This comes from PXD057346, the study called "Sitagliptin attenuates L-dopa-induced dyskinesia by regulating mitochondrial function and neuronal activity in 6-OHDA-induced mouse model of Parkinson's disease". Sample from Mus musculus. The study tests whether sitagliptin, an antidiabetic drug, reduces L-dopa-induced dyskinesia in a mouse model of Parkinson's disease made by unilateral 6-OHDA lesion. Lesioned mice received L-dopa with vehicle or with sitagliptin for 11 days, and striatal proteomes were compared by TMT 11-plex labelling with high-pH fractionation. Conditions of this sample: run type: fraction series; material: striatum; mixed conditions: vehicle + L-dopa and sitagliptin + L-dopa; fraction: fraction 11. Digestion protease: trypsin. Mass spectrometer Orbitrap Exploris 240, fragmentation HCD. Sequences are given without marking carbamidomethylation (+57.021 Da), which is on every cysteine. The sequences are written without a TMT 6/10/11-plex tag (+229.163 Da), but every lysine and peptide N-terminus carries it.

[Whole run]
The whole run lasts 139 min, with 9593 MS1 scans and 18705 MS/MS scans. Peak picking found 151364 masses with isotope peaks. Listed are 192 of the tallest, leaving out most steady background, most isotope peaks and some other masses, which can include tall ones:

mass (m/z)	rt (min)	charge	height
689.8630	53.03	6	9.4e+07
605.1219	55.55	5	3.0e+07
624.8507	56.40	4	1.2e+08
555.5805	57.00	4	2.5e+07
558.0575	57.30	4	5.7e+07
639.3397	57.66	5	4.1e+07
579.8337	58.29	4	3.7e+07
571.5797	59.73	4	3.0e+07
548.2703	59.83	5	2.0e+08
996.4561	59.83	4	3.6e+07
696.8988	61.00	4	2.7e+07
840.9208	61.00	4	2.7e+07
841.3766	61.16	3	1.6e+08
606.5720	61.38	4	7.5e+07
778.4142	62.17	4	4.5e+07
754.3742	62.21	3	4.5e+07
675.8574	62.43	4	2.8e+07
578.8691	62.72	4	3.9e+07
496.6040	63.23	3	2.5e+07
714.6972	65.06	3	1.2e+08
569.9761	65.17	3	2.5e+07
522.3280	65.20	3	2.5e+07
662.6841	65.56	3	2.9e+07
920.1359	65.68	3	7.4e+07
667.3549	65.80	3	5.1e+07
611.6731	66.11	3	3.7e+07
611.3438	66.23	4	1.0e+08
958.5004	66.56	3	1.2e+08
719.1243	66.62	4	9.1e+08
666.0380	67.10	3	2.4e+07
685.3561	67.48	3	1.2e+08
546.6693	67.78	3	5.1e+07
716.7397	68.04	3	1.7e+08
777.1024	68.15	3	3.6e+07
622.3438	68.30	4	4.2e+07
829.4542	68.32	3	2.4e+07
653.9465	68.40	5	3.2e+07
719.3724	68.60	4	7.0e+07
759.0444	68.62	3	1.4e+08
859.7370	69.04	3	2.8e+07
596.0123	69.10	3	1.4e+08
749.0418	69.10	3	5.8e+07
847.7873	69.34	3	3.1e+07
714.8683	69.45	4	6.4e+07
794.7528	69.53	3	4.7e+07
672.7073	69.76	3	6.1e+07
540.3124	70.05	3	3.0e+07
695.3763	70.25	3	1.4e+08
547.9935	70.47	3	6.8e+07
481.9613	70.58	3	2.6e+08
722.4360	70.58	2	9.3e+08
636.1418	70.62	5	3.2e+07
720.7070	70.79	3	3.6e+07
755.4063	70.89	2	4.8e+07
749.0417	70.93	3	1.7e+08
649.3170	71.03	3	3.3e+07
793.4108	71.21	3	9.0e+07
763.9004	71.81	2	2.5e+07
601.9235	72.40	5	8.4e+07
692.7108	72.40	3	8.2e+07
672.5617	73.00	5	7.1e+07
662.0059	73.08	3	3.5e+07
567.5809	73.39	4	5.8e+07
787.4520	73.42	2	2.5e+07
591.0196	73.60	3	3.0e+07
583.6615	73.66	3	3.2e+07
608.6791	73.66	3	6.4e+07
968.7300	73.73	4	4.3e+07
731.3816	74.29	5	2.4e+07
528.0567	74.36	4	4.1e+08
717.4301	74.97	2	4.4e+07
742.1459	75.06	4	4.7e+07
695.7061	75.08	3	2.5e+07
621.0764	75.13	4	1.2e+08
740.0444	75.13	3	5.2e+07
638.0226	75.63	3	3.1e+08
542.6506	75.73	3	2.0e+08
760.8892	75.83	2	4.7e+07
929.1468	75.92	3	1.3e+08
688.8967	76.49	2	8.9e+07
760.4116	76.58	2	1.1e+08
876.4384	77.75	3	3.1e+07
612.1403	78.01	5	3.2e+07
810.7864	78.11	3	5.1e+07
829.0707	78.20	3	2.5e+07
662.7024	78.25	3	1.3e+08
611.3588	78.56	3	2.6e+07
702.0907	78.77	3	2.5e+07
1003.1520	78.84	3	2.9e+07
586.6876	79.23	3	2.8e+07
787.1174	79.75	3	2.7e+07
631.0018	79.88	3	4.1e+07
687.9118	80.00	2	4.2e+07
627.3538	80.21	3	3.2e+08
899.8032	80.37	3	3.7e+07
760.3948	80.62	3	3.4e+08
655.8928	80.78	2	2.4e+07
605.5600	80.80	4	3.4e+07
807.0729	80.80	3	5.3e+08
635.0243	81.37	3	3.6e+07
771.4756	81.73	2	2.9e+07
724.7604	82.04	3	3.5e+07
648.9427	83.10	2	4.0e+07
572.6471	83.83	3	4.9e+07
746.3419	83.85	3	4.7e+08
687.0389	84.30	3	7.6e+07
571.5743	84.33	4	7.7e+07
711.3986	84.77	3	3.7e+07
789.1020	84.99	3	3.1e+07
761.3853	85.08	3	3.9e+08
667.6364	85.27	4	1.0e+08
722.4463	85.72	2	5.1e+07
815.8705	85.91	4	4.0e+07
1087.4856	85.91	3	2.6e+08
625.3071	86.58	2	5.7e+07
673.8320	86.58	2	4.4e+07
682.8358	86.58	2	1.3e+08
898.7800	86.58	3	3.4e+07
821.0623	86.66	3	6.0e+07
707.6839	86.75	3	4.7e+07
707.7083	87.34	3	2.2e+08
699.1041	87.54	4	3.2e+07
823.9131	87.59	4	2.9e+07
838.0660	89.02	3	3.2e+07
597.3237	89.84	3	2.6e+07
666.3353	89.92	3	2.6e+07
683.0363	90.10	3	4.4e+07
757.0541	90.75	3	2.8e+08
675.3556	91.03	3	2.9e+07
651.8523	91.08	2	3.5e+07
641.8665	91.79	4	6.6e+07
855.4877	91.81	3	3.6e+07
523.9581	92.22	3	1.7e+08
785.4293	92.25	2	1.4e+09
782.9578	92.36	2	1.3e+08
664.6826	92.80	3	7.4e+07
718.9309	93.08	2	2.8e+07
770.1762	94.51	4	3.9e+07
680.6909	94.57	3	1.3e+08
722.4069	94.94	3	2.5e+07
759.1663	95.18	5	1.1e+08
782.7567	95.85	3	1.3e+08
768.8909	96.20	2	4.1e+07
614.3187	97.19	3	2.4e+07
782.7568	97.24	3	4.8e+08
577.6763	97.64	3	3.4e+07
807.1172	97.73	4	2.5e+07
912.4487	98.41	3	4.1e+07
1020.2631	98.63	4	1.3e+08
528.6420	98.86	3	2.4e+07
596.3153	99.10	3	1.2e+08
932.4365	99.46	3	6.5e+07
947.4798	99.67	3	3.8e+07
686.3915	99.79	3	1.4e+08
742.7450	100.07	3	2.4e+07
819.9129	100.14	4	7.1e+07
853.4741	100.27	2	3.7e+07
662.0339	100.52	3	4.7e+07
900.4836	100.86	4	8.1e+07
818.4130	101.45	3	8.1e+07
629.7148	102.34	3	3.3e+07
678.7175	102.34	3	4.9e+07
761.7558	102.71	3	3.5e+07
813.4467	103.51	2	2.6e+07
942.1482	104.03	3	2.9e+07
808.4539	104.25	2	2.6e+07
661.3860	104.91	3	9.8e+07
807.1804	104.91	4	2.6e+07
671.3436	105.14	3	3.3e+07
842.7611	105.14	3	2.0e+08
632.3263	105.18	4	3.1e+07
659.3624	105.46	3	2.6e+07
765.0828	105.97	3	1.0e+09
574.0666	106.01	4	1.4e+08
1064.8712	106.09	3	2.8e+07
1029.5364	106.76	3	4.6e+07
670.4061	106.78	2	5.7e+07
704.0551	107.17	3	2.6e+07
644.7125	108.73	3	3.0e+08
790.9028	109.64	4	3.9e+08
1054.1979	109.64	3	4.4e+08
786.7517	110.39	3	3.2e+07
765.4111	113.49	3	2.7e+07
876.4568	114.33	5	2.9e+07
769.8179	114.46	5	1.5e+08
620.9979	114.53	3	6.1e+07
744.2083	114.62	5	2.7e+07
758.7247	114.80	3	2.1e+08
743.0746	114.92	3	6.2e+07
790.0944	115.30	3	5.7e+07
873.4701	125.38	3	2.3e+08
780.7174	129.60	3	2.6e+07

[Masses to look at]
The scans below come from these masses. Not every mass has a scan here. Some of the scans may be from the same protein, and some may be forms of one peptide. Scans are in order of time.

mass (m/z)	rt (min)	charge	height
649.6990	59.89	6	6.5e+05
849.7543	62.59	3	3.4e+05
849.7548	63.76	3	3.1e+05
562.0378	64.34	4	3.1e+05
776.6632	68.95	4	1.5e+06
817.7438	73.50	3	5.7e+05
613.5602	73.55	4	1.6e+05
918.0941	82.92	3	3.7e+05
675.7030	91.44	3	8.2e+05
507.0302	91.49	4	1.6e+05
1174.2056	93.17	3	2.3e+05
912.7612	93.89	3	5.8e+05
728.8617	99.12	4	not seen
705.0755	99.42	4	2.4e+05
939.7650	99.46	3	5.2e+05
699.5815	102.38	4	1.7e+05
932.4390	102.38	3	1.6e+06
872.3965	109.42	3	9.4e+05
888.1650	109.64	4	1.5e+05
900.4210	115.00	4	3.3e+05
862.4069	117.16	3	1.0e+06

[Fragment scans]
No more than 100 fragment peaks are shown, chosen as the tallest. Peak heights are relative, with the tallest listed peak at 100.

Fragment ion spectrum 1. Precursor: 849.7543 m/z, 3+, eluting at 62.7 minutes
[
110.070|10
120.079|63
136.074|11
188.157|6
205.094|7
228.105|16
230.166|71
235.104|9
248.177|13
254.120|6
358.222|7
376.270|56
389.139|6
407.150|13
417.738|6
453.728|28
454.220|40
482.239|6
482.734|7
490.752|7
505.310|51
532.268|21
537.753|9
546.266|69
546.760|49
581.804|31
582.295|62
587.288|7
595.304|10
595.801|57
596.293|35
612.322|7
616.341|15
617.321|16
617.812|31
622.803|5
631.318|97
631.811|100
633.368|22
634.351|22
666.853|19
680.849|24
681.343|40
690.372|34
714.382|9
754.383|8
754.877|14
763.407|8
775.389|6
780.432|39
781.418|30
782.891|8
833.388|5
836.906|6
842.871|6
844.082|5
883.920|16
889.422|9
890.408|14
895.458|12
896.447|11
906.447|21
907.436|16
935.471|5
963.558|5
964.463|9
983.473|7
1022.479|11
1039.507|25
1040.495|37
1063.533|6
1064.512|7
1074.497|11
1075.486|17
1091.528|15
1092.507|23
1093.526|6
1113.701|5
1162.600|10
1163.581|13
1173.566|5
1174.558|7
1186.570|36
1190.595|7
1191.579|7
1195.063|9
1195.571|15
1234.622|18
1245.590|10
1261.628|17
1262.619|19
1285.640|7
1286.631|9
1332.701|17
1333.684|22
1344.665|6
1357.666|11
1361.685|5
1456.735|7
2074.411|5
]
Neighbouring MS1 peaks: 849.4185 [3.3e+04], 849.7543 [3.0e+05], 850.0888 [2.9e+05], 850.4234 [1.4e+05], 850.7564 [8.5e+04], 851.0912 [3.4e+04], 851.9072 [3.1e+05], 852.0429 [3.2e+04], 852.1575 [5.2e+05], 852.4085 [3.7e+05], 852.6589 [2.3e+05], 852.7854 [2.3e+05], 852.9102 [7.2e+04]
Fragment annotation:
m/z 376.27: y1 +K
m/z 505.31: y2 +E
m/z 633.37: y3 +Q
m/z 780.43: y4 +F
m/z 895.46: y5 +D
m/z 1039.51: y7 +GS
m/z 1186.57: y8 +F
m/z 1285.64: y9 +V
m/z 358.22: b1 +Q
m/z 907.44: b5
m/z 454.22: b5++
m/z 964.46: b6 +G
m/z 482.73: b6++
m/z 1092.51: b7 +Q
m/z 546.76: b7++
m/z 1191.58: b8 +V
m/z 596.29: b8++
m/z 1262.62: b9 +A
m/z 631.81: b9++
m/z 1361.69: b10 +V
m/z 681.34: b10++
m/z 754.88: b11++ +F
m/z 616.34: y3-NH3
m/z 763.41: y4-NH3
m/z 1022.48: y7-NH3
m/z 612.32: b3-NH3
m/z 775.39: b4-NH3
m/z 889.42: b5-H2O
m/z 890.41: b5-NH3
m/z 1074.50: b7-H2O
m/z 1075.49: b7-NH3
m/z 537.75: b7-H2O++
m/z 1173.57: b8-H2O
m/z 1174.56: b8-NH3
m/z 587.29: b8-H2O++
m/z 1245.59: b9-NH3
m/z 622.80: b9-H2O++
m/z 1344.67: b10-NH3
m/z 1064.51: a7
m/z 1163.58: a8
m/z 1234.62: a9
m/z 1333.68: a10
m/z 844.08: prec-NH3+++
m/z 205.09: int FG
m/z 407.15: int FGSD
m/z 120.08: Imm-F
m/z 136.07: Imm-Y
m/z 230.17: intact tag
Match: QN(deam)RYDGQVAVFGSDFQEK (prob. 0.80) / Q(deam)NRYDGQVAVFGSDFQEK (prob. 0.15)
Too few site-determining ions to place the modification firmly.

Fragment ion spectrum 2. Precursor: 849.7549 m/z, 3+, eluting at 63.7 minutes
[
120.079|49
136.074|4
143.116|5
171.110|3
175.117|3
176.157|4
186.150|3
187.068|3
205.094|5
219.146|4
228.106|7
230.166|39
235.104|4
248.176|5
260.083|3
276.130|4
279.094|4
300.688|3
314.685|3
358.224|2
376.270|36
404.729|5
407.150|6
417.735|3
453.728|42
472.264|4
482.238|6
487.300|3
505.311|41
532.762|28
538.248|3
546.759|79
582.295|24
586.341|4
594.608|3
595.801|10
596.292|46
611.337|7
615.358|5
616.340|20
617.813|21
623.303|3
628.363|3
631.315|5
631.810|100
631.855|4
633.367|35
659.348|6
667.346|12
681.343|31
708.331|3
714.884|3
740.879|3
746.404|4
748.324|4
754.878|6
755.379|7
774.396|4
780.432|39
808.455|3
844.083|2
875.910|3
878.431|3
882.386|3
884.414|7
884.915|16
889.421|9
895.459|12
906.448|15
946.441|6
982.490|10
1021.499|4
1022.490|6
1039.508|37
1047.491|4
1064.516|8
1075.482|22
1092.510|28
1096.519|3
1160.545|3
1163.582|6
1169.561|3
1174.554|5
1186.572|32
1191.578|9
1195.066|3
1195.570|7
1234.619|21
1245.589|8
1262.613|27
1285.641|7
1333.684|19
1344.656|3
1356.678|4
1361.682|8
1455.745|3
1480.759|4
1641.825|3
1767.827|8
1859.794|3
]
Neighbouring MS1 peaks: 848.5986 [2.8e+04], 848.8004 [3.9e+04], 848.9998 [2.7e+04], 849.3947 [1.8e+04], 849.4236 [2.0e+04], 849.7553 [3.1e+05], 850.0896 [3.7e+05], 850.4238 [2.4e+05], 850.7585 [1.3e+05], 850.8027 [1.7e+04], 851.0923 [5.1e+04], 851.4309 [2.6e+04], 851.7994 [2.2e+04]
Fragment annotation:
m/z 376.27: y1 +K
m/z 505.31: y2 +E
m/z 633.37: y3 +Q
m/z 780.43: y4 +F
m/z 895.46: y5 +D
m/z 982.49: y6 +S
m/z 1039.51: y7 +G
m/z 1186.57: y8 +F
m/z 1285.64: y9 +V
m/z 1356.68: y10 +A
m/z 1455.75: y11 +V
m/z 358.22: b1 +Q
m/z 472.26: b2 +N
m/z 628.36: b3 +R
m/z 314.69: b3++
m/z 906.45: b5 +YD
m/z 453.73: b5++
m/z 482.24: b6++ +G
m/z 1092.51: b7 +Q(deam)
m/z 546.76: b7++
m/z 1191.58: b8 +V
m/z 596.29: b8++
m/z 1262.61: b9 +A
m/z 631.81: b9++
m/z 1361.68: b10 +V
m/z 681.34: b10++
m/z 754.88: b11++ +F
m/z 1767.83: b14 +GSD
m/z 884.41: b14++
m/z 487.30: y2-H2O
m/z 615.36: y3-H2O
m/z 616.34: y3-NH3
m/z 878.43: y5-NH3
m/z 1021.50: y7-H2O
m/z 1022.49: y7-NH3
m/z 611.34: b3-NH3
m/z 774.40: b4-NH3
m/z 889.42: b5-NH3
m/z 946.44: b6-NH3
m/z 1075.48: b7-NH3
m/z 538.25: b7-NH3++
m/z 1174.55: b8-NH3
m/z 1245.59: b9-NH3
m/z 623.30: b9-NH3++
m/z 1344.66: b10-NH3
m/z 875.91: b14-NH3++
m/z 1064.52: a7
m/z 1163.58: a8
m/z 1234.62: a9
m/z 1333.68: a10
m/z 844.08: prec-NH3+++
m/z 143.12: int VA-CO
m/z 171.11: int VA
m/z 187.07: int GQ(deam)
m/z 205.09: int FG
m/z 260.08: int GSD
m/z 276.13: int FQ
m/z 279.09: int YD
m/z 407.15: int FGSD
m/z 120.08: Imm-F
m/z 136.07: Imm-Y
m/z 230.17: intact tag
m/z 755.38: b11++ 13C
Match: QNRYDGQ(deam)VAVFGSDFQEK (prob. 0.99)

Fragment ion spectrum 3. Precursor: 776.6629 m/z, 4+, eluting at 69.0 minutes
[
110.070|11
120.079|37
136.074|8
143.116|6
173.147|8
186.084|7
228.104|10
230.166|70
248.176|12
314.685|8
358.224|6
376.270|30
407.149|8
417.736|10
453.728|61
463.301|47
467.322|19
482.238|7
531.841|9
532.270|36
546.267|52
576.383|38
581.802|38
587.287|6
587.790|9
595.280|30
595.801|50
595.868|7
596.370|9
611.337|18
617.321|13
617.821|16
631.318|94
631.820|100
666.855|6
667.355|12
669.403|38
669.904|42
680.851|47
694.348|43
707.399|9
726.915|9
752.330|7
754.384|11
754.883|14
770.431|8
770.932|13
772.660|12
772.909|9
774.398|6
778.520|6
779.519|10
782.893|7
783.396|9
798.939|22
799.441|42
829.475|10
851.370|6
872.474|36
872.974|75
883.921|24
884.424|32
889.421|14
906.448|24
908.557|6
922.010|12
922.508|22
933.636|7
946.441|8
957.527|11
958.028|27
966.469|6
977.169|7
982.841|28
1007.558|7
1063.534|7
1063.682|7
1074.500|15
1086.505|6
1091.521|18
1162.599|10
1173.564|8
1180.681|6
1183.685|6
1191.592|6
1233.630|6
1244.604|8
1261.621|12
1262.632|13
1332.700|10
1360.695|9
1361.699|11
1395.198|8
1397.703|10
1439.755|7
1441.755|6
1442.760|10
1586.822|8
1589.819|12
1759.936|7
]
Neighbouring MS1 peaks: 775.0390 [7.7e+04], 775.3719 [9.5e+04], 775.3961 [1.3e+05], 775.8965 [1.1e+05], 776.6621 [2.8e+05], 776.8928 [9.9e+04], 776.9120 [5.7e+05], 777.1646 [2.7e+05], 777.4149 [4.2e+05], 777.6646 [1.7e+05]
Compared with scan 2, the neutral mass is about 556.38 Da heavier. The peaks in common include scan 2's b1, b3++, b5, b5++, b6++ and y1.
Fragment annotation:
m/z 376.27: y1 +K
m/z 463.30: y2 +S
m/z 576.38: y3 +L
m/z 933.64: y4 +K
m/z 467.32: y4++
m/z 531.84: y5++ +E
m/z 595.87: y6++ +Q
m/z 669.40: y7++ +F
m/z 726.92: y8++ +D
m/z 770.43: y9++ +S
m/z 798.94: y10++ +G
m/z 872.47: y11++ +F
m/z 922.01: y12++ +V
m/z 957.53: y13++ +A
m/z 358.22: b1 +Q
m/z 314.69: b3++ +NR
m/z 906.45: b5 +YD
m/z 453.73: b5++
m/z 482.24: b6++ +G
m/z 1091.52: b7 +Q
m/z 546.27: b7++
m/z 595.80: b8++ +V
m/z 1261.62: b9 +A
m/z 631.32: b9++
m/z 1360.70: b10 +V
m/z 680.85: b10++
m/z 754.38: b11++ +F
m/z 782.89: b12++ +G
m/z 883.92: b14++ +SD
m/z 611.34: b3-NH3
m/z 774.40: b4-NH3
m/z 889.42: b5-NH3
m/z 946.44: b6-NH3
m/z 1074.50: b7-NH3
m/z 1173.56: b8-NH3
m/z 587.29: b8-NH3++
m/z 1244.60: b9-NH3
m/z 1063.53: a7
m/z 1233.63: a9
m/z 1332.70: a10
m/z 186.08: int GQ
m/z 407.15: int FGSD
m/z 120.08: Imm-F
m/z 136.07: Imm-Y
m/z 230.17: intact tag
m/z 596.37: y6++ 13C
m/z 631.82: b9++ 13C
m/z 669.90: y7++ 13C
m/z 754.88: b11++ 13C
m/z 770.93: y9++ 13C
m/z 783.40: b12++ 13C
m/z 799.44: y10++ 13C
m/z 884.42: b14++ 13C
m/z 922.51: y12++ 13C
m/z 1262.63: b9 13C
m/z 1361.70: b10 13C
Match: QNRYDGQVAVFGSDFQEKLSK (prob. 0.99)

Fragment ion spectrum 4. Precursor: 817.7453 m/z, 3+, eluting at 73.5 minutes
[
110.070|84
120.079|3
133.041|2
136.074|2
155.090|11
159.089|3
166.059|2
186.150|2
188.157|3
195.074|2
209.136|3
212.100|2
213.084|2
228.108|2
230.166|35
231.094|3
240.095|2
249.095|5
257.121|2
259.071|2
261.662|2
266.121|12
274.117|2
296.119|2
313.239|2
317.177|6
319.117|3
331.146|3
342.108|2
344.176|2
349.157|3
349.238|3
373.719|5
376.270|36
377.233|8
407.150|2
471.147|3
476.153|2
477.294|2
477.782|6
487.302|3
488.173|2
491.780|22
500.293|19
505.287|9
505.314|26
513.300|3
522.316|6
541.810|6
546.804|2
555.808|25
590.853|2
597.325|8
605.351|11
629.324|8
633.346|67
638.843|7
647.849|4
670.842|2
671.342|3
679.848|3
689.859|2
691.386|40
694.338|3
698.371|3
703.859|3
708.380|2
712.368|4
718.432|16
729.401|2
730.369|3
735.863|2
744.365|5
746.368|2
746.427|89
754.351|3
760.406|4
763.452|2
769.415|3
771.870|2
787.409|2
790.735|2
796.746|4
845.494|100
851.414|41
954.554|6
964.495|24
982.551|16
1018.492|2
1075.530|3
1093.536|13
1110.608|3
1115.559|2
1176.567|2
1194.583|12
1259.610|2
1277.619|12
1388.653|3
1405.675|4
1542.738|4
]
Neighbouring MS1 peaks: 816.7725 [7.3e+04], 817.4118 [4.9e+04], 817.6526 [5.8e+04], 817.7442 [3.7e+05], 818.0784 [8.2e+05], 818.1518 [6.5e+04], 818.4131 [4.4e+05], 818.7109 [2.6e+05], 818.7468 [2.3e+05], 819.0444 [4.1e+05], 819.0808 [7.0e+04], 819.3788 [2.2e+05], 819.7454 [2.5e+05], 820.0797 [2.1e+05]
Fragment annotation:
m/z 376.27: y1 +K
m/z 505.31: y2 +E
m/z 691.39: y3 +W
m/z 851.41: y4 +C
m/z 964.50: y5 +L
m/z 1093.54: y6 +E
m/z 1194.58: y7 +T
m/z 377.23: b1 +F
m/z 505.29: b2 +Q
m/z 633.35: b3 +Q
m/z 746.43: b4 +L
m/z 845.49: b5 +V
m/z 982.55: b6 +H
m/z 491.78: b6++
m/z 1110.61: b7 +Q
m/z 555.81: b7++
m/z 629.32: b8++ +M(ox)
m/z 679.85: b9++ +T
m/z 744.37: b10++ +E
m/z 487.30: y2-H2O
m/z 1075.53: y6-H2O
m/z 1176.57: y7-H2O
m/z 1277.62: y8-CH4SO
m/z 1405.68: y9-CH4SO
m/z 1542.74: y10-CH4SO
m/z 729.40: b4-NH3
m/z 546.80: b7-H2O++
m/z 670.84: b9-H2O++
m/z 349.24: a1
m/z 477.29: a2
m/z 605.35: a3
m/z 718.43: a4
m/z 954.55: a6
m/z 213.08: int TE-H2O
m/z 231.09: int TE
m/z 257.12: int QQ
m/z 266.12: int HQ
m/z 274.12: int LC
m/z 344.18: int TEL
m/z 476.15: int CWE
m/z 110.07: Imm-H
m/z 120.08: Imm-F
m/z 133.04: Imm-C(cam)
m/z 159.09: Imm-W
m/z 230.17: intact tag
m/z 671.34: b9-H2O++ 13C
Match: FQQLVHQM(ox)TELCWEK (prob. 0.99)

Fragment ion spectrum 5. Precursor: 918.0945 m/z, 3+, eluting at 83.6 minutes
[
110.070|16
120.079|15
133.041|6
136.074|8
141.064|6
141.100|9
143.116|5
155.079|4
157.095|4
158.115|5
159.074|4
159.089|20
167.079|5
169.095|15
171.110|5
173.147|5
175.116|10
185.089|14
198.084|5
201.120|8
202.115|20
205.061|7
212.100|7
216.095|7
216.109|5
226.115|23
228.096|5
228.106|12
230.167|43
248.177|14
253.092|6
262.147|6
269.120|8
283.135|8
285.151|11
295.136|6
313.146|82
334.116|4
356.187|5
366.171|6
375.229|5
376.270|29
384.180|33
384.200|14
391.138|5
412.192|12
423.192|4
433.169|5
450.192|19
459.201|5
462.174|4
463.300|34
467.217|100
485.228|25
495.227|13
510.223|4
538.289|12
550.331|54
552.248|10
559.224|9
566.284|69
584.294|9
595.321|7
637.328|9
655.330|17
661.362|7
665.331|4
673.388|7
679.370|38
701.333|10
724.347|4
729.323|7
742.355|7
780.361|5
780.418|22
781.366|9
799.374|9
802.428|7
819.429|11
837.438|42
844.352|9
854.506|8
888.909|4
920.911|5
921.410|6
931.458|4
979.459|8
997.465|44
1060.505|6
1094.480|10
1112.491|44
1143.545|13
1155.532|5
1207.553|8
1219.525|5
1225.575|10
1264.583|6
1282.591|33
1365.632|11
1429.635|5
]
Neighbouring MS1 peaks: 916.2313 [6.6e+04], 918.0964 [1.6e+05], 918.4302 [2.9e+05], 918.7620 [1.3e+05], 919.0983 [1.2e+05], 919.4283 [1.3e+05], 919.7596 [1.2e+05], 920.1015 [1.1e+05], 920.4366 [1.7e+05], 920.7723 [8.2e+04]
Fragment annotation:
m/z 175.12: y1 +R
m/z 262.15: y2 +S
m/z 375.23: y3 +I
m/z 673.39: y6 +QGI
m/z 802.43: y7 +E
m/z 1060.51: y9 +EE
m/z 1207.55: y10 +M(ox)
m/z 595.32: b3 +TYT
m/z 742.36: b4 +M(ox)
m/z 799.37: b5 +G
m/z 1219.53: b9
m/z 1143.55: y10-CH4SO
m/z 724.35: b4-H2O
m/z 781.37: b5-H2O
m/z 1155.53: b9-CH4SO
m/z 120.08: Imm-F
m/z 136.07: Imm-Y
m/z 230.17: intact tag
Match: TYTM(ox)GTGFDVNIM(ox)EEEQGIISR (prob. 0.90)

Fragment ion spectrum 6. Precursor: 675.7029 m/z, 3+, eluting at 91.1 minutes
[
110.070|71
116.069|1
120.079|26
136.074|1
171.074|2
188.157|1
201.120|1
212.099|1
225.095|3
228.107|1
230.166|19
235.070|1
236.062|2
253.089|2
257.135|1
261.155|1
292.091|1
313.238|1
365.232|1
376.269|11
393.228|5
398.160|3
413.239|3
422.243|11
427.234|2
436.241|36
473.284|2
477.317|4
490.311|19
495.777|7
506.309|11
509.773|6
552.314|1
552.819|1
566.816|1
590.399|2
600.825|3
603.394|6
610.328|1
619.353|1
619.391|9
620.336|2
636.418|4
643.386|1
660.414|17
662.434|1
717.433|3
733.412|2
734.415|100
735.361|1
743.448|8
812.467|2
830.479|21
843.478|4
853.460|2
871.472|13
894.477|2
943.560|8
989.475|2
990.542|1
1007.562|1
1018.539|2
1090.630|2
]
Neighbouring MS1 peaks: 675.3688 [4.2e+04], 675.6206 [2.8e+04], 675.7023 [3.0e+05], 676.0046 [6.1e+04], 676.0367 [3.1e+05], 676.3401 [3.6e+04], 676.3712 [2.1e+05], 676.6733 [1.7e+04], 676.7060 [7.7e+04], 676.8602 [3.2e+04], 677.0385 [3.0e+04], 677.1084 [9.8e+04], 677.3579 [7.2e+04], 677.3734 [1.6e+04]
Fragment annotation:
m/z 376.27: y1 +K
m/z 490.31: y2 +N
m/z 603.39: y3 +I
m/z 660.41: y4 +G
m/z 894.48: y6 +SM(ox)
m/z 1007.56: y7 +L
m/z 393.23: b1 +Y
m/z 506.31: b2 +L
m/z 619.39: b3 +L
m/z 734.42: b4 +D
m/z 871.47: b5 +H
m/z 436.24: b5++
m/z 1018.54: b6 +F
m/z 509.77: b6++
m/z 473.28: y2-NH3
m/z 643.39: y4-NH3
m/z 743.45: y5-CH4SO
m/z 830.48: y6-CH4SO
m/z 943.56: y7-CH4SO
m/z 990.54: y7-NH3
m/z 1090.63: y8-CH4SO
m/z 853.46: b5-H2O
m/z 427.23: b5-H2O++
m/z 600.83: b8-H2O++
m/z 365.23: a1
m/z 843.48: a5
m/z 201.12: int LS
m/z 225.10: int DH-CO
m/z 235.07: int SM(ox)
m/z 253.09: int DH
m/z 261.16: int FL
m/z 292.09: int SM(ox)G
m/z 110.07: Imm-H
m/z 120.08: Imm-F
m/z 136.07: Imm-Y
m/z 230.17: intact tag
Match: YLLDHFLSM(ox)GINK (prob. 0.99)

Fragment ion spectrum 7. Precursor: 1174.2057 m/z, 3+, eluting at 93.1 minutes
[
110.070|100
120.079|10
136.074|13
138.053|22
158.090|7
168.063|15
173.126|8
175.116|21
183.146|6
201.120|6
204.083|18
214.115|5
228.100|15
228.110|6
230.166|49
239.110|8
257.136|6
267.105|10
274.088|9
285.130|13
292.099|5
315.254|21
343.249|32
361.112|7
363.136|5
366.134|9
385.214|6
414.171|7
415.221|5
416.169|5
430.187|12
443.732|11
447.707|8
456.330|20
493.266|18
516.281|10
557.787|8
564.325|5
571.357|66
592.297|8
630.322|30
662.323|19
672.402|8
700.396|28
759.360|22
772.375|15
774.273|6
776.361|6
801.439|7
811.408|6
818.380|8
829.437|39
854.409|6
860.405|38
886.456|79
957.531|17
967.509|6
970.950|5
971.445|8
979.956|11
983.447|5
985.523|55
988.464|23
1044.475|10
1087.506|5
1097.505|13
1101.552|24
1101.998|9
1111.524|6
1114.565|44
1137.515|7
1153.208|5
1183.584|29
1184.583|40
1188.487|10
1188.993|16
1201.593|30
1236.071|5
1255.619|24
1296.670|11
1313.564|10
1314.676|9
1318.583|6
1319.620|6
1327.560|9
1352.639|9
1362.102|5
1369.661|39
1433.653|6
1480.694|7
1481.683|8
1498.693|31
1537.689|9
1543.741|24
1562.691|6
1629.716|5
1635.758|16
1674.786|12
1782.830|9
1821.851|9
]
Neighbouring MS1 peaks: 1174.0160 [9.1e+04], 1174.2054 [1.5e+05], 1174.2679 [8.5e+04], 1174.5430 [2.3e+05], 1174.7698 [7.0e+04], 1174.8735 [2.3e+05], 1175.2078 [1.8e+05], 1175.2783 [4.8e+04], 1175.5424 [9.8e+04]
Fragment annotation:
m/z 175.12: y1 +R
m/z 516.28: y4 +NNL
m/z 630.32: y5 +N
m/z 759.36: y6 +E
m/z 860.41: y7 +T
m/z 988.46: y8 +Q
m/z 1101.55: y9 +L
m/z 1319.62: y11 +AM(ox)
m/z 1433.65: y12 +N
m/z 1562.69: y13 +E
m/z 343.25: b1 +I
m/z 456.33: b2 +I
m/z 571.36: b3 +D
m/z 700.40: b4 +E
m/z 829.44: b5 +E
m/z 886.46: b6 +G
m/z 985.52: b7 +V
m/z 1114.57: b8 +E
m/z 1201.59: b9 +S
m/z 1314.68: b10 +I
m/z 1543.74: b12 +ND
m/z 1674.79: b13 +M
m/z 1821.85: b14 +F
m/z 979.96: b15++ +H
m/z 1044.48: b16++ +E
m/z 158.09: y1-NH3
m/z 385.21: y3-NH3
m/z 971.45: y8-NH3
m/z 1184.58: y10-CH4SO
m/z 1255.62: y11-CH4SO
m/z 1369.66: y12-CH4SO
m/z 1498.69: y13-CH4SO
m/z 1635.76: y14-CH4SO
m/z 1782.83: y15-CH4SO
m/z 967.51: b7-H2O
m/z 1183.58: b9-H2O
m/z 1296.67: b10-H2O
m/z 970.95: b15-H2O++
m/z 315.25: a1
m/z 672.40: a4
m/z 801.44: a5
m/z 957.53: a7
m/z 173.13: int SI-CO
m/z 201.12: int SI
m/z 239.11: int HE-CO
m/z 257.14: int FH-CO
m/z 267.11: int HE
m/z 285.13: int FH
m/z 361.11: int NDM
m/z 414.17: int FHE
m/z 416.17: int MFH
m/z 430.19: int SIND
m/z 110.07: Imm-H
m/z 120.08: Imm-F
m/z 230.17: intact tag
Match: IIDEEGVESINDMFHENAM(ox)LQTENNNLR (prob. 0.99)

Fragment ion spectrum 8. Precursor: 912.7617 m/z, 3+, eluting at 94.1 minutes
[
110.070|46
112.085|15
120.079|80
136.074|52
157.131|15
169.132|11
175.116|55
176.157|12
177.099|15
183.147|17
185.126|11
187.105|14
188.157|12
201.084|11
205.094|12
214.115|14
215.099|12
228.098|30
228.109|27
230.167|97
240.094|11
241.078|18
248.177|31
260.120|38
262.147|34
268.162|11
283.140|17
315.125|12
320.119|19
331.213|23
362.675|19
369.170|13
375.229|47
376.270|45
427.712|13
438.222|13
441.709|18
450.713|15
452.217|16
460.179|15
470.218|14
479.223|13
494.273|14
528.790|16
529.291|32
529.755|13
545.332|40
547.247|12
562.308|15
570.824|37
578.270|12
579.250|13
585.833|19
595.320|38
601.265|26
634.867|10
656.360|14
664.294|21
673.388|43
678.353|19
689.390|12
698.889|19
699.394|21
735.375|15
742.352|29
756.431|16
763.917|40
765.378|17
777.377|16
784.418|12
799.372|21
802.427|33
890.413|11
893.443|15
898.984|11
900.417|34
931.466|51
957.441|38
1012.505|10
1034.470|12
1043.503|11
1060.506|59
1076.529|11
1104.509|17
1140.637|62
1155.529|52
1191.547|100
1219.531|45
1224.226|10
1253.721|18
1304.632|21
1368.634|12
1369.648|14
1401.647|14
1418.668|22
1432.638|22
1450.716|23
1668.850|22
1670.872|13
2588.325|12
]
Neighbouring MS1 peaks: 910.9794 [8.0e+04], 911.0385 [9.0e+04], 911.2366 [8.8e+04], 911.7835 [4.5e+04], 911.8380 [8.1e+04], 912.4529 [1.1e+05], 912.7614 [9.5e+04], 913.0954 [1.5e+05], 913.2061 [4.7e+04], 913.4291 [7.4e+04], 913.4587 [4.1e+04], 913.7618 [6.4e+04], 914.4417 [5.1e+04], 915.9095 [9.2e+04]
Relative to scan 5, the neutral mass is about 16.00 Da lighter. The peaks in common include that scan's b5, b9, y1, y2, y3, y6, y7 and y9. Moved by the same mass: scan 5's y10 to 1191.55.
Fragment annotation:
m/z 175.12: y1 +R
m/z 262.15: y2 +S
m/z 375.23: y3 +I
m/z 545.33: y5 +GI
m/z 673.39: y6 +Q
m/z 802.43: y7 +E
m/z 931.47: y8 +E
m/z 1060.51: y9 +E
m/z 1191.55: y10 +M
m/z 1304.63: y11 +I
m/z 1418.67: y12 +N
m/z 890.41: y15++ +FDV
m/z 331.21: b1 +T
m/z 494.27: b2 +Y
m/z 595.32: b3 +T
m/z 742.35: b4 +M(ox)
m/z 799.37: b5 +G
m/z 900.42: b6 +T
m/z 957.44: b7 +G
m/z 1104.51: b8 +F
m/z 1219.53: b9 +D
m/z 1432.64: b11 +VN
m/z 656.36: y6-NH3
m/z 784.42: y7-H2O
m/z 1401.65: y12-NH3
m/z 678.35: b4-CH4SO
m/z 735.38: b5-CH4SO
m/z 893.44: b7-CH4SO
m/z 1155.53: b9-CH4SO
m/z 1368.63: prec++
m/z 315.13: int EQG
m/z 320.12: int GFD
m/z 112.09: Imm-R-NH3
m/z 120.08: Imm-F
m/z 136.07: Imm-Y
m/z 230.17: intact tag
Match: TYTM(ox)GTGFDVNIMEEEQGIISR (prob. 0.99)

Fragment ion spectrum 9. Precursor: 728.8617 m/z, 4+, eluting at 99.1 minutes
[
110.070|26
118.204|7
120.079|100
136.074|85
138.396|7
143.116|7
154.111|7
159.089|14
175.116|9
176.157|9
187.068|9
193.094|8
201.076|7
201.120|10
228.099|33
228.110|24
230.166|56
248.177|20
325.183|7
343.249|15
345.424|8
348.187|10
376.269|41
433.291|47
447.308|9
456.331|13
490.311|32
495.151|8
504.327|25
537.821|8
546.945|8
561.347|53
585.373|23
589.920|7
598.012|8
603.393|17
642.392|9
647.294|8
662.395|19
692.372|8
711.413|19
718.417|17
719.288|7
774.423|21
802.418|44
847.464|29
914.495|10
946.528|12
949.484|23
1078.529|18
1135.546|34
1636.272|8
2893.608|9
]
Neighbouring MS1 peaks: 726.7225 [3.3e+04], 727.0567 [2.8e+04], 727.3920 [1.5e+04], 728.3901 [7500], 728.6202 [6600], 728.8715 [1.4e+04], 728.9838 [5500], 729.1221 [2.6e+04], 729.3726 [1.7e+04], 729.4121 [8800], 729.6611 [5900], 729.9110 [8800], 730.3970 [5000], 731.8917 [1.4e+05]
Fragment annotation:
m/z 376.27: y1 +K
m/z 433.29: y2 +G
m/z 504.33: y3 +A
m/z 561.35: y4 +G
m/z 662.40: y5 +T
m/z 847.46: y7 +GQ
m/z 343.25: b1 +L
m/z 456.33: b2 +I
m/z 585.37: b3 +E
m/z 642.39: b4 +G
m/z 802.42: b5 +C
m/z 949.48: b6 +F
m/z 1078.53: b7 +E
m/z 1135.55: b8 +G
m/z 774.42: a5
m/z 187.07: int EG
m/z 201.12: int TV
m/z 348.19: int TVF
m/z 120.08: Imm-F
m/z 136.07: Imm-Y
m/z 230.17: intact tag
Match: LIEGCFEGYNATVFAYGQTGAGK picked at isotope +1 (prob. 0.85) / LIEGCFEGYN(deam)ATVFAYGQTGAGK (prob. 0.15)
Deamidation and a 13C precursor both add about 1 Da.

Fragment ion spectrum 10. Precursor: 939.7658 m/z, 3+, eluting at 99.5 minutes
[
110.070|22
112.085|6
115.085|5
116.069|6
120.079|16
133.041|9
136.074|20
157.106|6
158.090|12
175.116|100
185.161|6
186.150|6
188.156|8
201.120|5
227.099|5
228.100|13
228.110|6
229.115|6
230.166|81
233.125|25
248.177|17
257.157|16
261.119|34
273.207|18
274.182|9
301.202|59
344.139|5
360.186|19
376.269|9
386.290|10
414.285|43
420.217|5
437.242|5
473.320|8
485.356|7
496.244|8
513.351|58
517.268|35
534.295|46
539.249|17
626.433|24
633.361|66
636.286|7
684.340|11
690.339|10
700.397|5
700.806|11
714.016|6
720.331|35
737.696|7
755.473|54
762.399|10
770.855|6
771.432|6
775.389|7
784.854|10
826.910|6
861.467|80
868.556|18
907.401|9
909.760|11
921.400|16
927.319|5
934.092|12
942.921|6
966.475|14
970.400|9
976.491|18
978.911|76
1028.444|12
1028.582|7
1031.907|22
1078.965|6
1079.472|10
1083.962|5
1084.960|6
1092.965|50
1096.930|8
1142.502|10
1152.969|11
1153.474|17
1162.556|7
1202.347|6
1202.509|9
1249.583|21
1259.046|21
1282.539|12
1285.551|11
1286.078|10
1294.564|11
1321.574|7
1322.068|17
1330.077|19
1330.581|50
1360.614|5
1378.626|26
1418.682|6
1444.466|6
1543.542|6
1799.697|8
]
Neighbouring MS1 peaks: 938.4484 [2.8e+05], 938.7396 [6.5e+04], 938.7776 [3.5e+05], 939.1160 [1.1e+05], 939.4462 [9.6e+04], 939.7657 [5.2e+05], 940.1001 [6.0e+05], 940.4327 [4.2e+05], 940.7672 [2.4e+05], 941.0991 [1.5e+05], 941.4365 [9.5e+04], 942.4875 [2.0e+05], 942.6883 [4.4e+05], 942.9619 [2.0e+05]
Fragment annotation:
m/z 175.12: y1 +R
m/z 274.18: y2 +V
m/z 437.24: y3 +Y
m/z 534.30: y4 +P
m/z 633.36: y5 +V
m/z 762.40: y6 +E
m/z 861.47: y7 +V
m/z 976.49: y8 +D
m/z 1162.56: y10 +GE
m/z 1249.58: y11 +S
m/z 1378.63: y12 +E
m/z 1031.91: y17++
m/z 1152.97: y19++ +LE
m/z 1202.51: y20++ +V
m/z 1259.05: y21++ +L
m/z 301.20: b1 +A
m/z 414.29: b2 +L
m/z 513.35: b3 +V
m/z 626.43: b4 +L
m/z 755.47: b5 +E
m/z 868.56: b6 +L
m/z 1028.58: b7 +C
m/z 157.11: y1-H2O
m/z 158.09: y1-NH3
m/z 257.16: y2-NH3
m/z 420.22: y3-NH3
m/z 517.27: y4-NH3
m/z 1360.61: y12-H2O
m/z 273.21: a1
m/z 386.29: a2
m/z 485.36: a3
m/z 934.09: prec-NH3+++
m/z 201.12: int VE-CO
m/z 229.12: int VE
m/z 233.13: int PY-CO
m/z 261.12: int PY
m/z 344.14: int EDV
m/z 360.19: int VPY
m/z 112.09: Imm-R-NH3
m/z 133.04: Imm-C(cam)
m/z 136.07: Imm-Y
m/z 230.17: intact tag
m/z 1153.47: y19++ 13C
Match: ALVLELCCNDESGEDVEVPYVR with a sodium ion in place of a proton (+21.982 Da) (unlocalised) (prob. 0.90)

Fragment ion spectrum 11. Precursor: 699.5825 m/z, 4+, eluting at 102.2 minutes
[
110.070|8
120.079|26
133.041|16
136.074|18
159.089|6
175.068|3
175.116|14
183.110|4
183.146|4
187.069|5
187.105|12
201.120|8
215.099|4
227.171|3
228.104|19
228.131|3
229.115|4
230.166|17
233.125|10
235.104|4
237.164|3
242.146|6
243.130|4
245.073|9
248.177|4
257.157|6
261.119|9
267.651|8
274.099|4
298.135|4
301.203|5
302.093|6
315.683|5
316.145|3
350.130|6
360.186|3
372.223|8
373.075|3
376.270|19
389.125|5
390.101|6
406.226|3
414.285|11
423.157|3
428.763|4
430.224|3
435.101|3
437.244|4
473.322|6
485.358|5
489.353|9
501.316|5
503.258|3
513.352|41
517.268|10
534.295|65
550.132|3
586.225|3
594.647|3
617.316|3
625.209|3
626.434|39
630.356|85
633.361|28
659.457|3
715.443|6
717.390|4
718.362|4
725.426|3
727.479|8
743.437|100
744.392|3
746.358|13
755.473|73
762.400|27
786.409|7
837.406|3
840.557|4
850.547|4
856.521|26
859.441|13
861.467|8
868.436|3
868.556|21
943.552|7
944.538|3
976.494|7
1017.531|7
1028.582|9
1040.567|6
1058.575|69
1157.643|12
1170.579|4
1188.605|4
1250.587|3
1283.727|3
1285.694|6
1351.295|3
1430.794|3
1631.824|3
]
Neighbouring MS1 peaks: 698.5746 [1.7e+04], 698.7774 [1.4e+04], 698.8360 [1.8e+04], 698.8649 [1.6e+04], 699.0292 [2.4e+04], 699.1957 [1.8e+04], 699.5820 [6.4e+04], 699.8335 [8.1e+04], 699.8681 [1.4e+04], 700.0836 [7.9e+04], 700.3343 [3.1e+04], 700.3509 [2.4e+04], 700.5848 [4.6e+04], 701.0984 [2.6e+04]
Relative to scan 10, this peptide measures about 21.97 Da lighter. Shared peaks include scan 10's b7, y1, y3, y4, y5, y6, y7 and y8.
Fragment annotation:
m/z 175.12: y1 +R
m/z 437.24: y3 +YV
m/z 534.30: y4 +P
m/z 267.65: y4++
m/z 633.36: y5 +V
m/z 762.40: y6 +E
m/z 861.47: y7 +V
m/z 976.49: y8 +D
m/z 301.20: b1 +A
m/z 414.29: b2 +L
m/z 513.35: b3 +V
m/z 626.43: b4 +L
m/z 755.47: b5 +E
m/z 868.56: b6 +L
m/z 1028.58: b7 +C
m/z 1188.61: b8 +C
m/z 257.16: y2-NH3
m/z 517.27: y4-NH3
m/z 744.39: y6-H2O
m/z 850.55: b6-H2O
m/z 485.36: a3
m/z 727.48: a5
m/z 840.56: a6
m/z 274.10: int ESG
m/z 302.09: int GED
m/z 360.19: int VPY
m/z 389.13: int DESG
m/z 390.10: int CND
m/z 435.10: int CCN
m/z 550.13: int CCND
m/z 133.04: Imm-C(cam)
m/z 136.07: Imm-Y
m/z 230.17: intact tag
Match: ALVLELCCNDESGEDVEVPYVR (prob. 0.99)

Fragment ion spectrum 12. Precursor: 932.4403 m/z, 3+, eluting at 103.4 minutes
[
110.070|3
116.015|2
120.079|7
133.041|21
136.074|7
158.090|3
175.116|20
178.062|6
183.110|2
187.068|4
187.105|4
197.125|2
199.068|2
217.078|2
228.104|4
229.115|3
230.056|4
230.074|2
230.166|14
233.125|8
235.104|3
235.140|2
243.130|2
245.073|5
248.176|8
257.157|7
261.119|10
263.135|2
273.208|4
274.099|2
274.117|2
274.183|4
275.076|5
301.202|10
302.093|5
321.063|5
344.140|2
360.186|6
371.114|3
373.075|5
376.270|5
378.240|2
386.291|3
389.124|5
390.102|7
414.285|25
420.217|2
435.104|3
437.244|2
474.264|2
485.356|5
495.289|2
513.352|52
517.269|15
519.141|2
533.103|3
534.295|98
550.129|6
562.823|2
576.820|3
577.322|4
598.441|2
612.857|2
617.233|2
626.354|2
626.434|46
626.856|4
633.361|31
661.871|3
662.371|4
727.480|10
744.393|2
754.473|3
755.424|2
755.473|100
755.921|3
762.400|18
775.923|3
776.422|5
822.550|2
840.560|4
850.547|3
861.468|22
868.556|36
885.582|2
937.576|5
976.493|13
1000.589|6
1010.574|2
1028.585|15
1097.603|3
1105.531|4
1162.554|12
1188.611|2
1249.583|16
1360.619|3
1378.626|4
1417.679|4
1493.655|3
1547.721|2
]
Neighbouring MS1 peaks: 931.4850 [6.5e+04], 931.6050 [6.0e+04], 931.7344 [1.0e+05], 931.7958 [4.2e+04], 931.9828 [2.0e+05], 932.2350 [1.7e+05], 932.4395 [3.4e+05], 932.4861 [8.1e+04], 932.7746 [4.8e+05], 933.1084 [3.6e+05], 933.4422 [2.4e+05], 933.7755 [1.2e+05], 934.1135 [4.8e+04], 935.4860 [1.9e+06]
The same neutral mass as scan 11, in a different charge state. Recurring here: scan 11's b8, y1, y3, y4, y5, y6, y7 and y8.
Fragment annotation:
m/z 175.12: y1 +R
m/z 274.18: y2 +V
m/z 437.24: y3 +Y
m/z 534.30: y4 +P
m/z 633.36: y5 +V
m/z 762.40: y6 +E
m/z 861.47: y7 +V
m/z 976.49: y8 +D
m/z 1105.53: y9 +E
m/z 1162.55: y10 +G
m/z 1249.58: y11 +S
m/z 1378.63: y12 +E
m/z 1493.66: y13 +D
m/z 301.20: b1 +A
m/z 414.29: b2 +L
m/z 513.35: b3 +V
m/z 626.43: b4 +L
m/z 755.47: b5 +E
m/z 868.56: b6 +L
m/z 1028.59: b7 +C
m/z 1188.61: b8 +C
m/z 1417.68: b10 +ND
m/z 158.09: y1-NH3
m/z 257.16: y2-NH3
m/z 420.22: y3-NH3
m/z 517.27: y4-NH3
m/z 744.39: y6-H2O
m/z 1360.62: y12-H2O
m/z 850.55: b6-H2O
m/z 1010.57: b7-H2O
m/z 273.21: a1
m/z 386.29: a2
m/z 485.36: a3
m/z 598.44: a4
m/z 727.48: a5
m/z 840.56: a6
m/z 1000.59: a7
m/z 187.07: int GE
m/z 197.13: int VP
m/z 199.07: int ES-H2O
m/z 217.08: int ES
m/z 229.12: int VE
m/z 230.07: int ND
m/z 233.13: int PY-CO
m/z 235.14: int YV-CO
m/z 243.13: int LE
m/z 245.07: int DE
m/z 261.12: int PY
m/z 263.14: int YV
m/z 274.10: int ESG
m/z 274.12: int LC
m/z 275.08: int CN
m/z 302.09: int GED
m/z 321.06: int CC
m/z 344.14: int EDV
m/z 360.19: int VPY
m/z 389.12: int DESG
m/z 390.10: int CND
m/z 435.10: int CCN
m/z 519.14: int CNDE
m/z 550.13: int CCND
m/z 133.04: Imm-C(cam)
m/z 136.07: Imm-Y
m/z 230.17: intact tag
Match: ALVLELCCNDESGEDVEVPYVR (prob. 0.99)

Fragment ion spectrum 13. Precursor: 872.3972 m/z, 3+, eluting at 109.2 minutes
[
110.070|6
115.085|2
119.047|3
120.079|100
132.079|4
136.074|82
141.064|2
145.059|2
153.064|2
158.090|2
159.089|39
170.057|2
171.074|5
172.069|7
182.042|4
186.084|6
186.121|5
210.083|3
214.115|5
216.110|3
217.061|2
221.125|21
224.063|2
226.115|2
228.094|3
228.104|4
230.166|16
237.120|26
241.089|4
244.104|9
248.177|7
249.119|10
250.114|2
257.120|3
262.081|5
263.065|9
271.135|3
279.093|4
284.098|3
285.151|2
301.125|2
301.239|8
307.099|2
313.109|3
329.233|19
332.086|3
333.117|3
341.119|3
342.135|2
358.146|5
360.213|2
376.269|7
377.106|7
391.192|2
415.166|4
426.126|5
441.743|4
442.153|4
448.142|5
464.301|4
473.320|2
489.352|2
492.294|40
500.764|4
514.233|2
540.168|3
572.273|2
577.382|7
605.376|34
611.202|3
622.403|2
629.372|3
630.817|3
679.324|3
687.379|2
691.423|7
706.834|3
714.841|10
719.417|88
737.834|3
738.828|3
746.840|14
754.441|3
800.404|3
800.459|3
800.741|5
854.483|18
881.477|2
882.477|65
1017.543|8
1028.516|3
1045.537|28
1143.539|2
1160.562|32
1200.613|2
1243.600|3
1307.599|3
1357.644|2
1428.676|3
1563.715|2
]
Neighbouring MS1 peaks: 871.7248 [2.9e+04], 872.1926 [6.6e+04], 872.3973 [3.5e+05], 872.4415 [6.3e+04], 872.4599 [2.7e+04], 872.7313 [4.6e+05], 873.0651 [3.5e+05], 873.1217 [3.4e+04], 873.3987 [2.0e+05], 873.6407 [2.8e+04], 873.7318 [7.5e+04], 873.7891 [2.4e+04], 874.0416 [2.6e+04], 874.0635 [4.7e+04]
Fragment annotation:
m/z 237.12: y2 +FA
m/z 329.23: b1 +V
m/z 492.29: b2 +Y
m/z 605.38: b3 +I
m/z 719.42: b4 +N
m/z 882.48: b5 +Y
m/z 1045.54: b6 +Y
m/z 1160.56: b7 +D
m/z 1307.60: b8 +M(ox)
m/z 1563.72: b11 +NAA
m/z 1028.52: b6-NH3
m/z 1143.54: b7-NH3
m/z 1243.60: b8-CH4SO
m/z 1357.64: b9-CH4SO
m/z 1428.68: b10-CH4SO
m/z 301.24: a1
m/z 464.30: a2
m/z 577.38: a3
m/z 691.42: a4
m/z 854.48: a5
m/z 1017.54: a6
m/z 145.06: int GS
m/z 158.09: int NA-CO
m/z 172.07: int NG
m/z 186.08: int NA
m/z 186.12: int NV-CO
m/z 214.12: int NV
m/z 216.11: int GW-CO
m/z 221.13: int TF-CO
m/z 244.10: int GW
m/z 249.12: int TF
m/z 257.12: int NAA
m/z 262.08: int M(ox)N
m/z 263.07: int DM(ox)
m/z 271.14: int NVG
m/z 279.09: int YD
m/z 285.15: int ANV
m/z 301.13: int WN
m/z 333.12: int M(ox)NA
m/z 358.15: int GWN
m/z 377.11: int DM(ox)N
m/z 391.19: int YIN
m/z 415.17: int GWNG
m/z 426.13: int YDM(ox)
m/z 442.15: int YYD
m/z 448.14: int DM(ox)NA
m/z 540.17: int YDM(ox)N
m/z 120.08: Imm-F
m/z 136.07: Imm-Y
m/z 159.09: Imm-W
m/z 230.17: intact tag
Match: VYINYYDM(ox)NAANVGWNGSTFA (prob. 0.99)

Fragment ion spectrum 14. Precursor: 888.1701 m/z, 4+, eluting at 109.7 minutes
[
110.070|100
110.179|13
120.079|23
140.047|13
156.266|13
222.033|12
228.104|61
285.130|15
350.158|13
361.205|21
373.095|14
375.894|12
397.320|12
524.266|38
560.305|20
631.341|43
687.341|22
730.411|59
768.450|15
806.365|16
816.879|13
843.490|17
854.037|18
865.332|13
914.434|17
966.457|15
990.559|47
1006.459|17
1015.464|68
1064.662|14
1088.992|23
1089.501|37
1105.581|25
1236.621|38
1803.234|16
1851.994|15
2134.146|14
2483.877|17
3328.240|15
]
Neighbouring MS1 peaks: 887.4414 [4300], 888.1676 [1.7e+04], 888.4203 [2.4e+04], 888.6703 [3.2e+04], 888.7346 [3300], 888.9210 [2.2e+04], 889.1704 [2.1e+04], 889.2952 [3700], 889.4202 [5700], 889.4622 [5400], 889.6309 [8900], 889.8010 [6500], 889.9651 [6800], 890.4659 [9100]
Fragment annotation:
m/z 560.31: y5
m/z 631.34: y6 +A
m/z 730.41: y7 +V
m/z 843.49: y8 +I
m/z 990.56: y9 +F
m/z 1105.58: y10 +D
m/z 1236.62: y11 +M
m/z 687.34: y12++ +H
m/z 361.21: b1 +M
m/z 524.27: b2 +Y
m/z 914.43: b11++
m/z 1015.46: b13++ +SN(deam)
m/z 1088.99: b14++ +F
m/z 854.04: b17+++ +HMD
m/z 1006.46: b13-H2O++
m/z 285.13: int FH
m/z 110.07: Imm-H
m/z 120.08: Imm-F
m/z 1089.50: b14++ 13C
Match: MYPIDFEKDDDSN(deam)FHMDFIVAASNLR (prob. 0.85)

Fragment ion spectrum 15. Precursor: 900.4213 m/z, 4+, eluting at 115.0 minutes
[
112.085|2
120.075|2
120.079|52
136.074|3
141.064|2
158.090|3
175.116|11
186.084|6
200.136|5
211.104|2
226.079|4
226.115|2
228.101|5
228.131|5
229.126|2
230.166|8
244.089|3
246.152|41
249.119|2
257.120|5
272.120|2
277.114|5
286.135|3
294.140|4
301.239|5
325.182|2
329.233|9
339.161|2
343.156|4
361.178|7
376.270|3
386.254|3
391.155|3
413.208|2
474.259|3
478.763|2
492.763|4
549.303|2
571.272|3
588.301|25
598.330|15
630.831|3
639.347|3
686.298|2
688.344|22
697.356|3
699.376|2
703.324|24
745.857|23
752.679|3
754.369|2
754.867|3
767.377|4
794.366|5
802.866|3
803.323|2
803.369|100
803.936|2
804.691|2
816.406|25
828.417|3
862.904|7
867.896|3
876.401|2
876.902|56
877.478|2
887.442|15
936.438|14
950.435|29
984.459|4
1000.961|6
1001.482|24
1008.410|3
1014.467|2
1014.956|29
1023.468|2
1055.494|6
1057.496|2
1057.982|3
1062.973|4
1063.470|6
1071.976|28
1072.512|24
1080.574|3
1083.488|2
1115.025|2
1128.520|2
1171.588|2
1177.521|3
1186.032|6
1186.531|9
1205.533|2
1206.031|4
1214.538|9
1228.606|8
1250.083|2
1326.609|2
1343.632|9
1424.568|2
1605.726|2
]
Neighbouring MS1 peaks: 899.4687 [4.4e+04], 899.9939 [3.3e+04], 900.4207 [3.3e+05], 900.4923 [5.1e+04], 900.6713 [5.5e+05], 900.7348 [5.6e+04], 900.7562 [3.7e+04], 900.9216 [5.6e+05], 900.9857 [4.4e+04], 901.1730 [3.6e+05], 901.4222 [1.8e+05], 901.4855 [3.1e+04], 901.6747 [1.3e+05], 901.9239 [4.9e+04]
Fragment annotation:
m/z 175.12: y1 +R
m/z 246.15: y2 +A
m/z 361.18: y3 +D
m/z 474.26: y4 +I
m/z 588.30: y5 +N
m/z 703.32: y6 +D
m/z 816.41: y7 +L
m/z 887.44: y8 +A
m/z 1001.48: y9 +N
m/z 1072.51: y10 +A
m/z 1171.59: y11 +V
m/z 1228.61: y12 +G
m/z 1343.63: y13 +D
m/z 329.23: b1 +V
m/z 386.25: b2 +G
m/z 598.33: b4 +PD
m/z 699.38: b5 +T
m/z 828.42: b6 +E
m/z 492.76: b7++ +R
m/z 549.30: b8++ +I
m/z 630.83: b9++ +Y
m/z 688.34: b10++ +D
m/z 745.86: b11++ +D
m/z 1605.73: b12 +D
m/z 803.37: b12++
m/z 876.90: b13++ +F
m/z 950.44: b14++ +F
m/z 1014.47: b15++ +Q
m/z 1071.98: b16++ +N(deam)
m/z 1128.52: b17++ +L
m/z 1186.03: b18++ +D
m/z 1214.54: b19++ +G
m/z 158.09: y1-NH3
m/z 229.13: y2-NH3
m/z 571.27: y5-NH3
m/z 686.30: y6-NH3
m/z 984.46: y9-NH3
m/z 1055.49: y10-NH3
m/z 1326.61: y13-NH3
m/z 1080.57: b8-NH3
m/z 794.37: b12-H2O++
m/z 867.90: b13-H2O++
m/z 1062.97: b16-H2O++
m/z 1063.47: b16-NH3++
m/z 1177.52: b18-NH3++
m/z 1205.53: b19-H2O++
m/z 1206.03: b19-NH3++
m/z 301.24: a1
m/z 186.08: int AN
m/z 200.14: int NI-CO
m/z 228.13: int NI
m/z 244.09: int QN(deam)
m/z 257.12: int ANA
m/z 272.12: int DGV
m/z 286.14: int LDG
m/z 343.16: int LDN
m/z 391.16: int FQN(deam)
m/z 112.09: Imm-R-NH3
m/z 120.08: Imm-F
m/z 136.07: Imm-Y
m/z 230.17: intact tag
m/z 1186.53: b18++ 13C
Match: VGPDTERIYDDDFFQN(deam)LDGVANALDNIDAR (prob. 0.70) / VGPDTERIYDDDFFQ(deam)NLDGVANALDNIDAR (prob. 0.30)
Too few site-determining ions to place the modification firmly.

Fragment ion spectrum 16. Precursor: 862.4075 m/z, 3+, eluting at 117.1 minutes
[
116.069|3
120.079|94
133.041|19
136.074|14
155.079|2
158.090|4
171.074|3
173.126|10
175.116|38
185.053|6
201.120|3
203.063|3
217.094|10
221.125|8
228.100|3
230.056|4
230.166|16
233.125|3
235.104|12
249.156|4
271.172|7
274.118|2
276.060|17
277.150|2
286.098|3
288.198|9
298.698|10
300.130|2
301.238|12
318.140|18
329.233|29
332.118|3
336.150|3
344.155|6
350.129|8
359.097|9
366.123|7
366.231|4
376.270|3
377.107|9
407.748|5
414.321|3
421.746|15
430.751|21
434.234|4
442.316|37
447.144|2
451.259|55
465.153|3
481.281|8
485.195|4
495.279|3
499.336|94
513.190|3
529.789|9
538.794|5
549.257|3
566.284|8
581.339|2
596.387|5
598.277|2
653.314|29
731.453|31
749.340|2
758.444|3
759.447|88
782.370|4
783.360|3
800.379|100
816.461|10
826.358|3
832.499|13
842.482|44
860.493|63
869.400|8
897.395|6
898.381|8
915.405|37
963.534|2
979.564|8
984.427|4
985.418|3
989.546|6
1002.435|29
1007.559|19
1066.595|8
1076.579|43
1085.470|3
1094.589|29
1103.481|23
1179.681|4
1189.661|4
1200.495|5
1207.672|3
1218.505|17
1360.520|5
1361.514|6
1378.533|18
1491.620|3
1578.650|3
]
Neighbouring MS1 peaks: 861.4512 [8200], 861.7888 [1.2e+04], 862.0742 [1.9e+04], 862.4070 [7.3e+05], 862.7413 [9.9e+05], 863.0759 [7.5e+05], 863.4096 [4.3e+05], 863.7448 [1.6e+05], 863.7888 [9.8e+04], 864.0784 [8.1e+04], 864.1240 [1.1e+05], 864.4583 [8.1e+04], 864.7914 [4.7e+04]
Fragment annotation:
m/z 175.12: y1 +R
m/z 288.20: y2 +I
m/z 451.26: y3 +Y
m/z 566.28: y4 +D
m/z 653.31: y5 +S
m/z 800.38: y6 +F
m/z 915.41: y7 +N(deam)
m/z 1002.44: y8 +S
m/z 1103.48: y9 +T
m/z 1218.51: y10 +D
m/z 1378.53: y11 +C
m/z 1491.62: y12 +I
m/z 1578.65: y13 +S
m/z 329.23: b1 +V
m/z 442.32: b2 +L
m/z 499.34: b3 +G
m/z 596.39: b4 +P
m/z 759.45: b5 +Y
m/z 860.49: b6 +T
m/z 1007.56: b7 +F
m/z 1094.59: b8 +S
m/z 1207.67: b9 +I
m/z 158.09: y1-NH3
m/z 271.17: y2-NH3
m/z 434.23: y3-NH3
m/z 549.26: y4-NH3
m/z 782.37: y6-H2O
m/z 783.36: y6-NH3
m/z 897.40: y7-H2O
m/z 898.38: y7-NH3
m/z 984.43: y8-H2O
m/z 985.42: y8-NH3
m/z 1085.47: y9-H2O
m/z 1200.50: y10-H2O
m/z 1360.52: y11-H2O
m/z 1361.51: y11-NH3
m/z 842.48: b6-H2O
m/z 989.55: b7-H2O
m/z 1076.58: b8-H2O
m/z 1189.66: b9-H2O
m/z 301.24: a1
m/z 414.32: a2
m/z 731.45: a5
m/z 832.50: a6
m/z 979.56: a7
m/z 1066.60: a8
m/z 1179.68: a9
m/z 155.08: int GP
m/z 173.13: int SI-CO
m/z 185.05: int SN(deam)-H2O
m/z 201.12: int SI
m/z 203.06: int SN(deam)
m/z 217.09: int FS-H2O
m/z 235.10: int FS
m/z 249.16: int YI-CO
m/z 274.12: int IC
m/z 276.06: int CD
m/z 277.15: int YI
m/z 318.14: int GPY
m/z 332.12: int SN(deam)F-H2O
m/z 336.15: int TFS
m/z 350.13: int SN(deam)F
m/z 359.10: int CDT-H2O
m/z 366.12: int SDY
m/z 377.11: int CDT
m/z 465.15: int N(deam)FSD
m/z 513.19: int FSDY
m/z 120.08: Imm-F
m/z 133.04: Imm-C(cam)
m/z 136.07: Imm-Y
m/z 230.17: intact tag
Match: VLGPYTFSICDTSN(deam)FSDYIR (prob. 0.99)

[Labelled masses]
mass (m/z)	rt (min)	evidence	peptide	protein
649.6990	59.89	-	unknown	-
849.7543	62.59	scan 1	QN(deam)RYDGQVAVFGSDFQEK (site uncertain)	Uba1
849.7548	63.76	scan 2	QNRYDGQ(deam)VAVFGSDFQEK	Uba1
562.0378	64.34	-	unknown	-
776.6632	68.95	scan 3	QNRYDGQVAVFGSDFQEKLSK	Uba1
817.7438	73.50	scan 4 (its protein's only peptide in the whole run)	FQQLVHQM(ox)TELCWEK	Timm8a1 (rests on one peptide)
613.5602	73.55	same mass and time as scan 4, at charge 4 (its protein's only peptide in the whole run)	FQQLVHQM(ox)TELCWEK	Timm8a1 (rests on one peptide)
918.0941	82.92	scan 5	TYTM(ox)GTGFDVNIM(ox)EEEQGIISR	Kif21a
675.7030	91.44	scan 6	YLLDHFLSM(ox)GINK	Kif21a
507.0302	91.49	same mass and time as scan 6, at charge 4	YLLDHFLSM(ox)GINK	Kif21a
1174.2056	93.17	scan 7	IIDEEGVESINDMFHENAM(ox)LQTENNNLR	Kif21a
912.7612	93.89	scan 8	TYTM(ox)GTGFDVNIMEEEQGIISR	Kif21a
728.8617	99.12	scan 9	LIEGCFEGYNATVFAYGQTGAGK picked at isotope +1	Kif21a
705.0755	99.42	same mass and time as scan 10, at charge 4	ALVLELCCNDESGEDVEVPYVR with a sodium ion in place of a proton (+21.982 Da) (unlocalised)	Uba1
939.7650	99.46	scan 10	ALVLELCCNDESGEDVEVPYVR, carrying a sodium ion in place of a proton (+21.982 Da) at an undetermined site	Uba1
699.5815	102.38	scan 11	ALVLELCCNDESGEDVEVPYVR	Uba1
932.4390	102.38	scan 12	ALVLELCCNDESGEDVEVPYVR	Uba1
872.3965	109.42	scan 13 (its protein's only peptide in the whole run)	VYINYYDM(ox)NAANVGWNGSTFA	Mif (rests on one peptide)
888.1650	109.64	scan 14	MYPIDFEKDDDSN(deam)FHMDFIVAASNLR	Uba1 (or a close relative)
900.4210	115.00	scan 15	VGPDTERIYDDDFFQN(deam)LDGVANALDNIDAR (site uncertain)	Uba1
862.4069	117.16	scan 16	VLGPYTFSICDTSN(deam)FSDYIR	Uba1

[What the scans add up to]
- Scans 1, 2, 3, 10, 11, 12, 14, 15 and 16: 6 peptides of Ubiquitin-like modifier-activating enzyme 1 (Uba1, Q02053). These scans cover residues 269-288, 448-468, 552-581, 844-869 and 1033-1054 of its 1058 residues. 1 of the peptides could also come from a close relative.
- Scans 5, 6, 7, 8 and 9: 4 peptides of Kinesin-like protein KIF21A (Kif21a, Q9QXL2). These scans cover residues 72-116, 409-436 and 1041-1053 of its 1672 residues.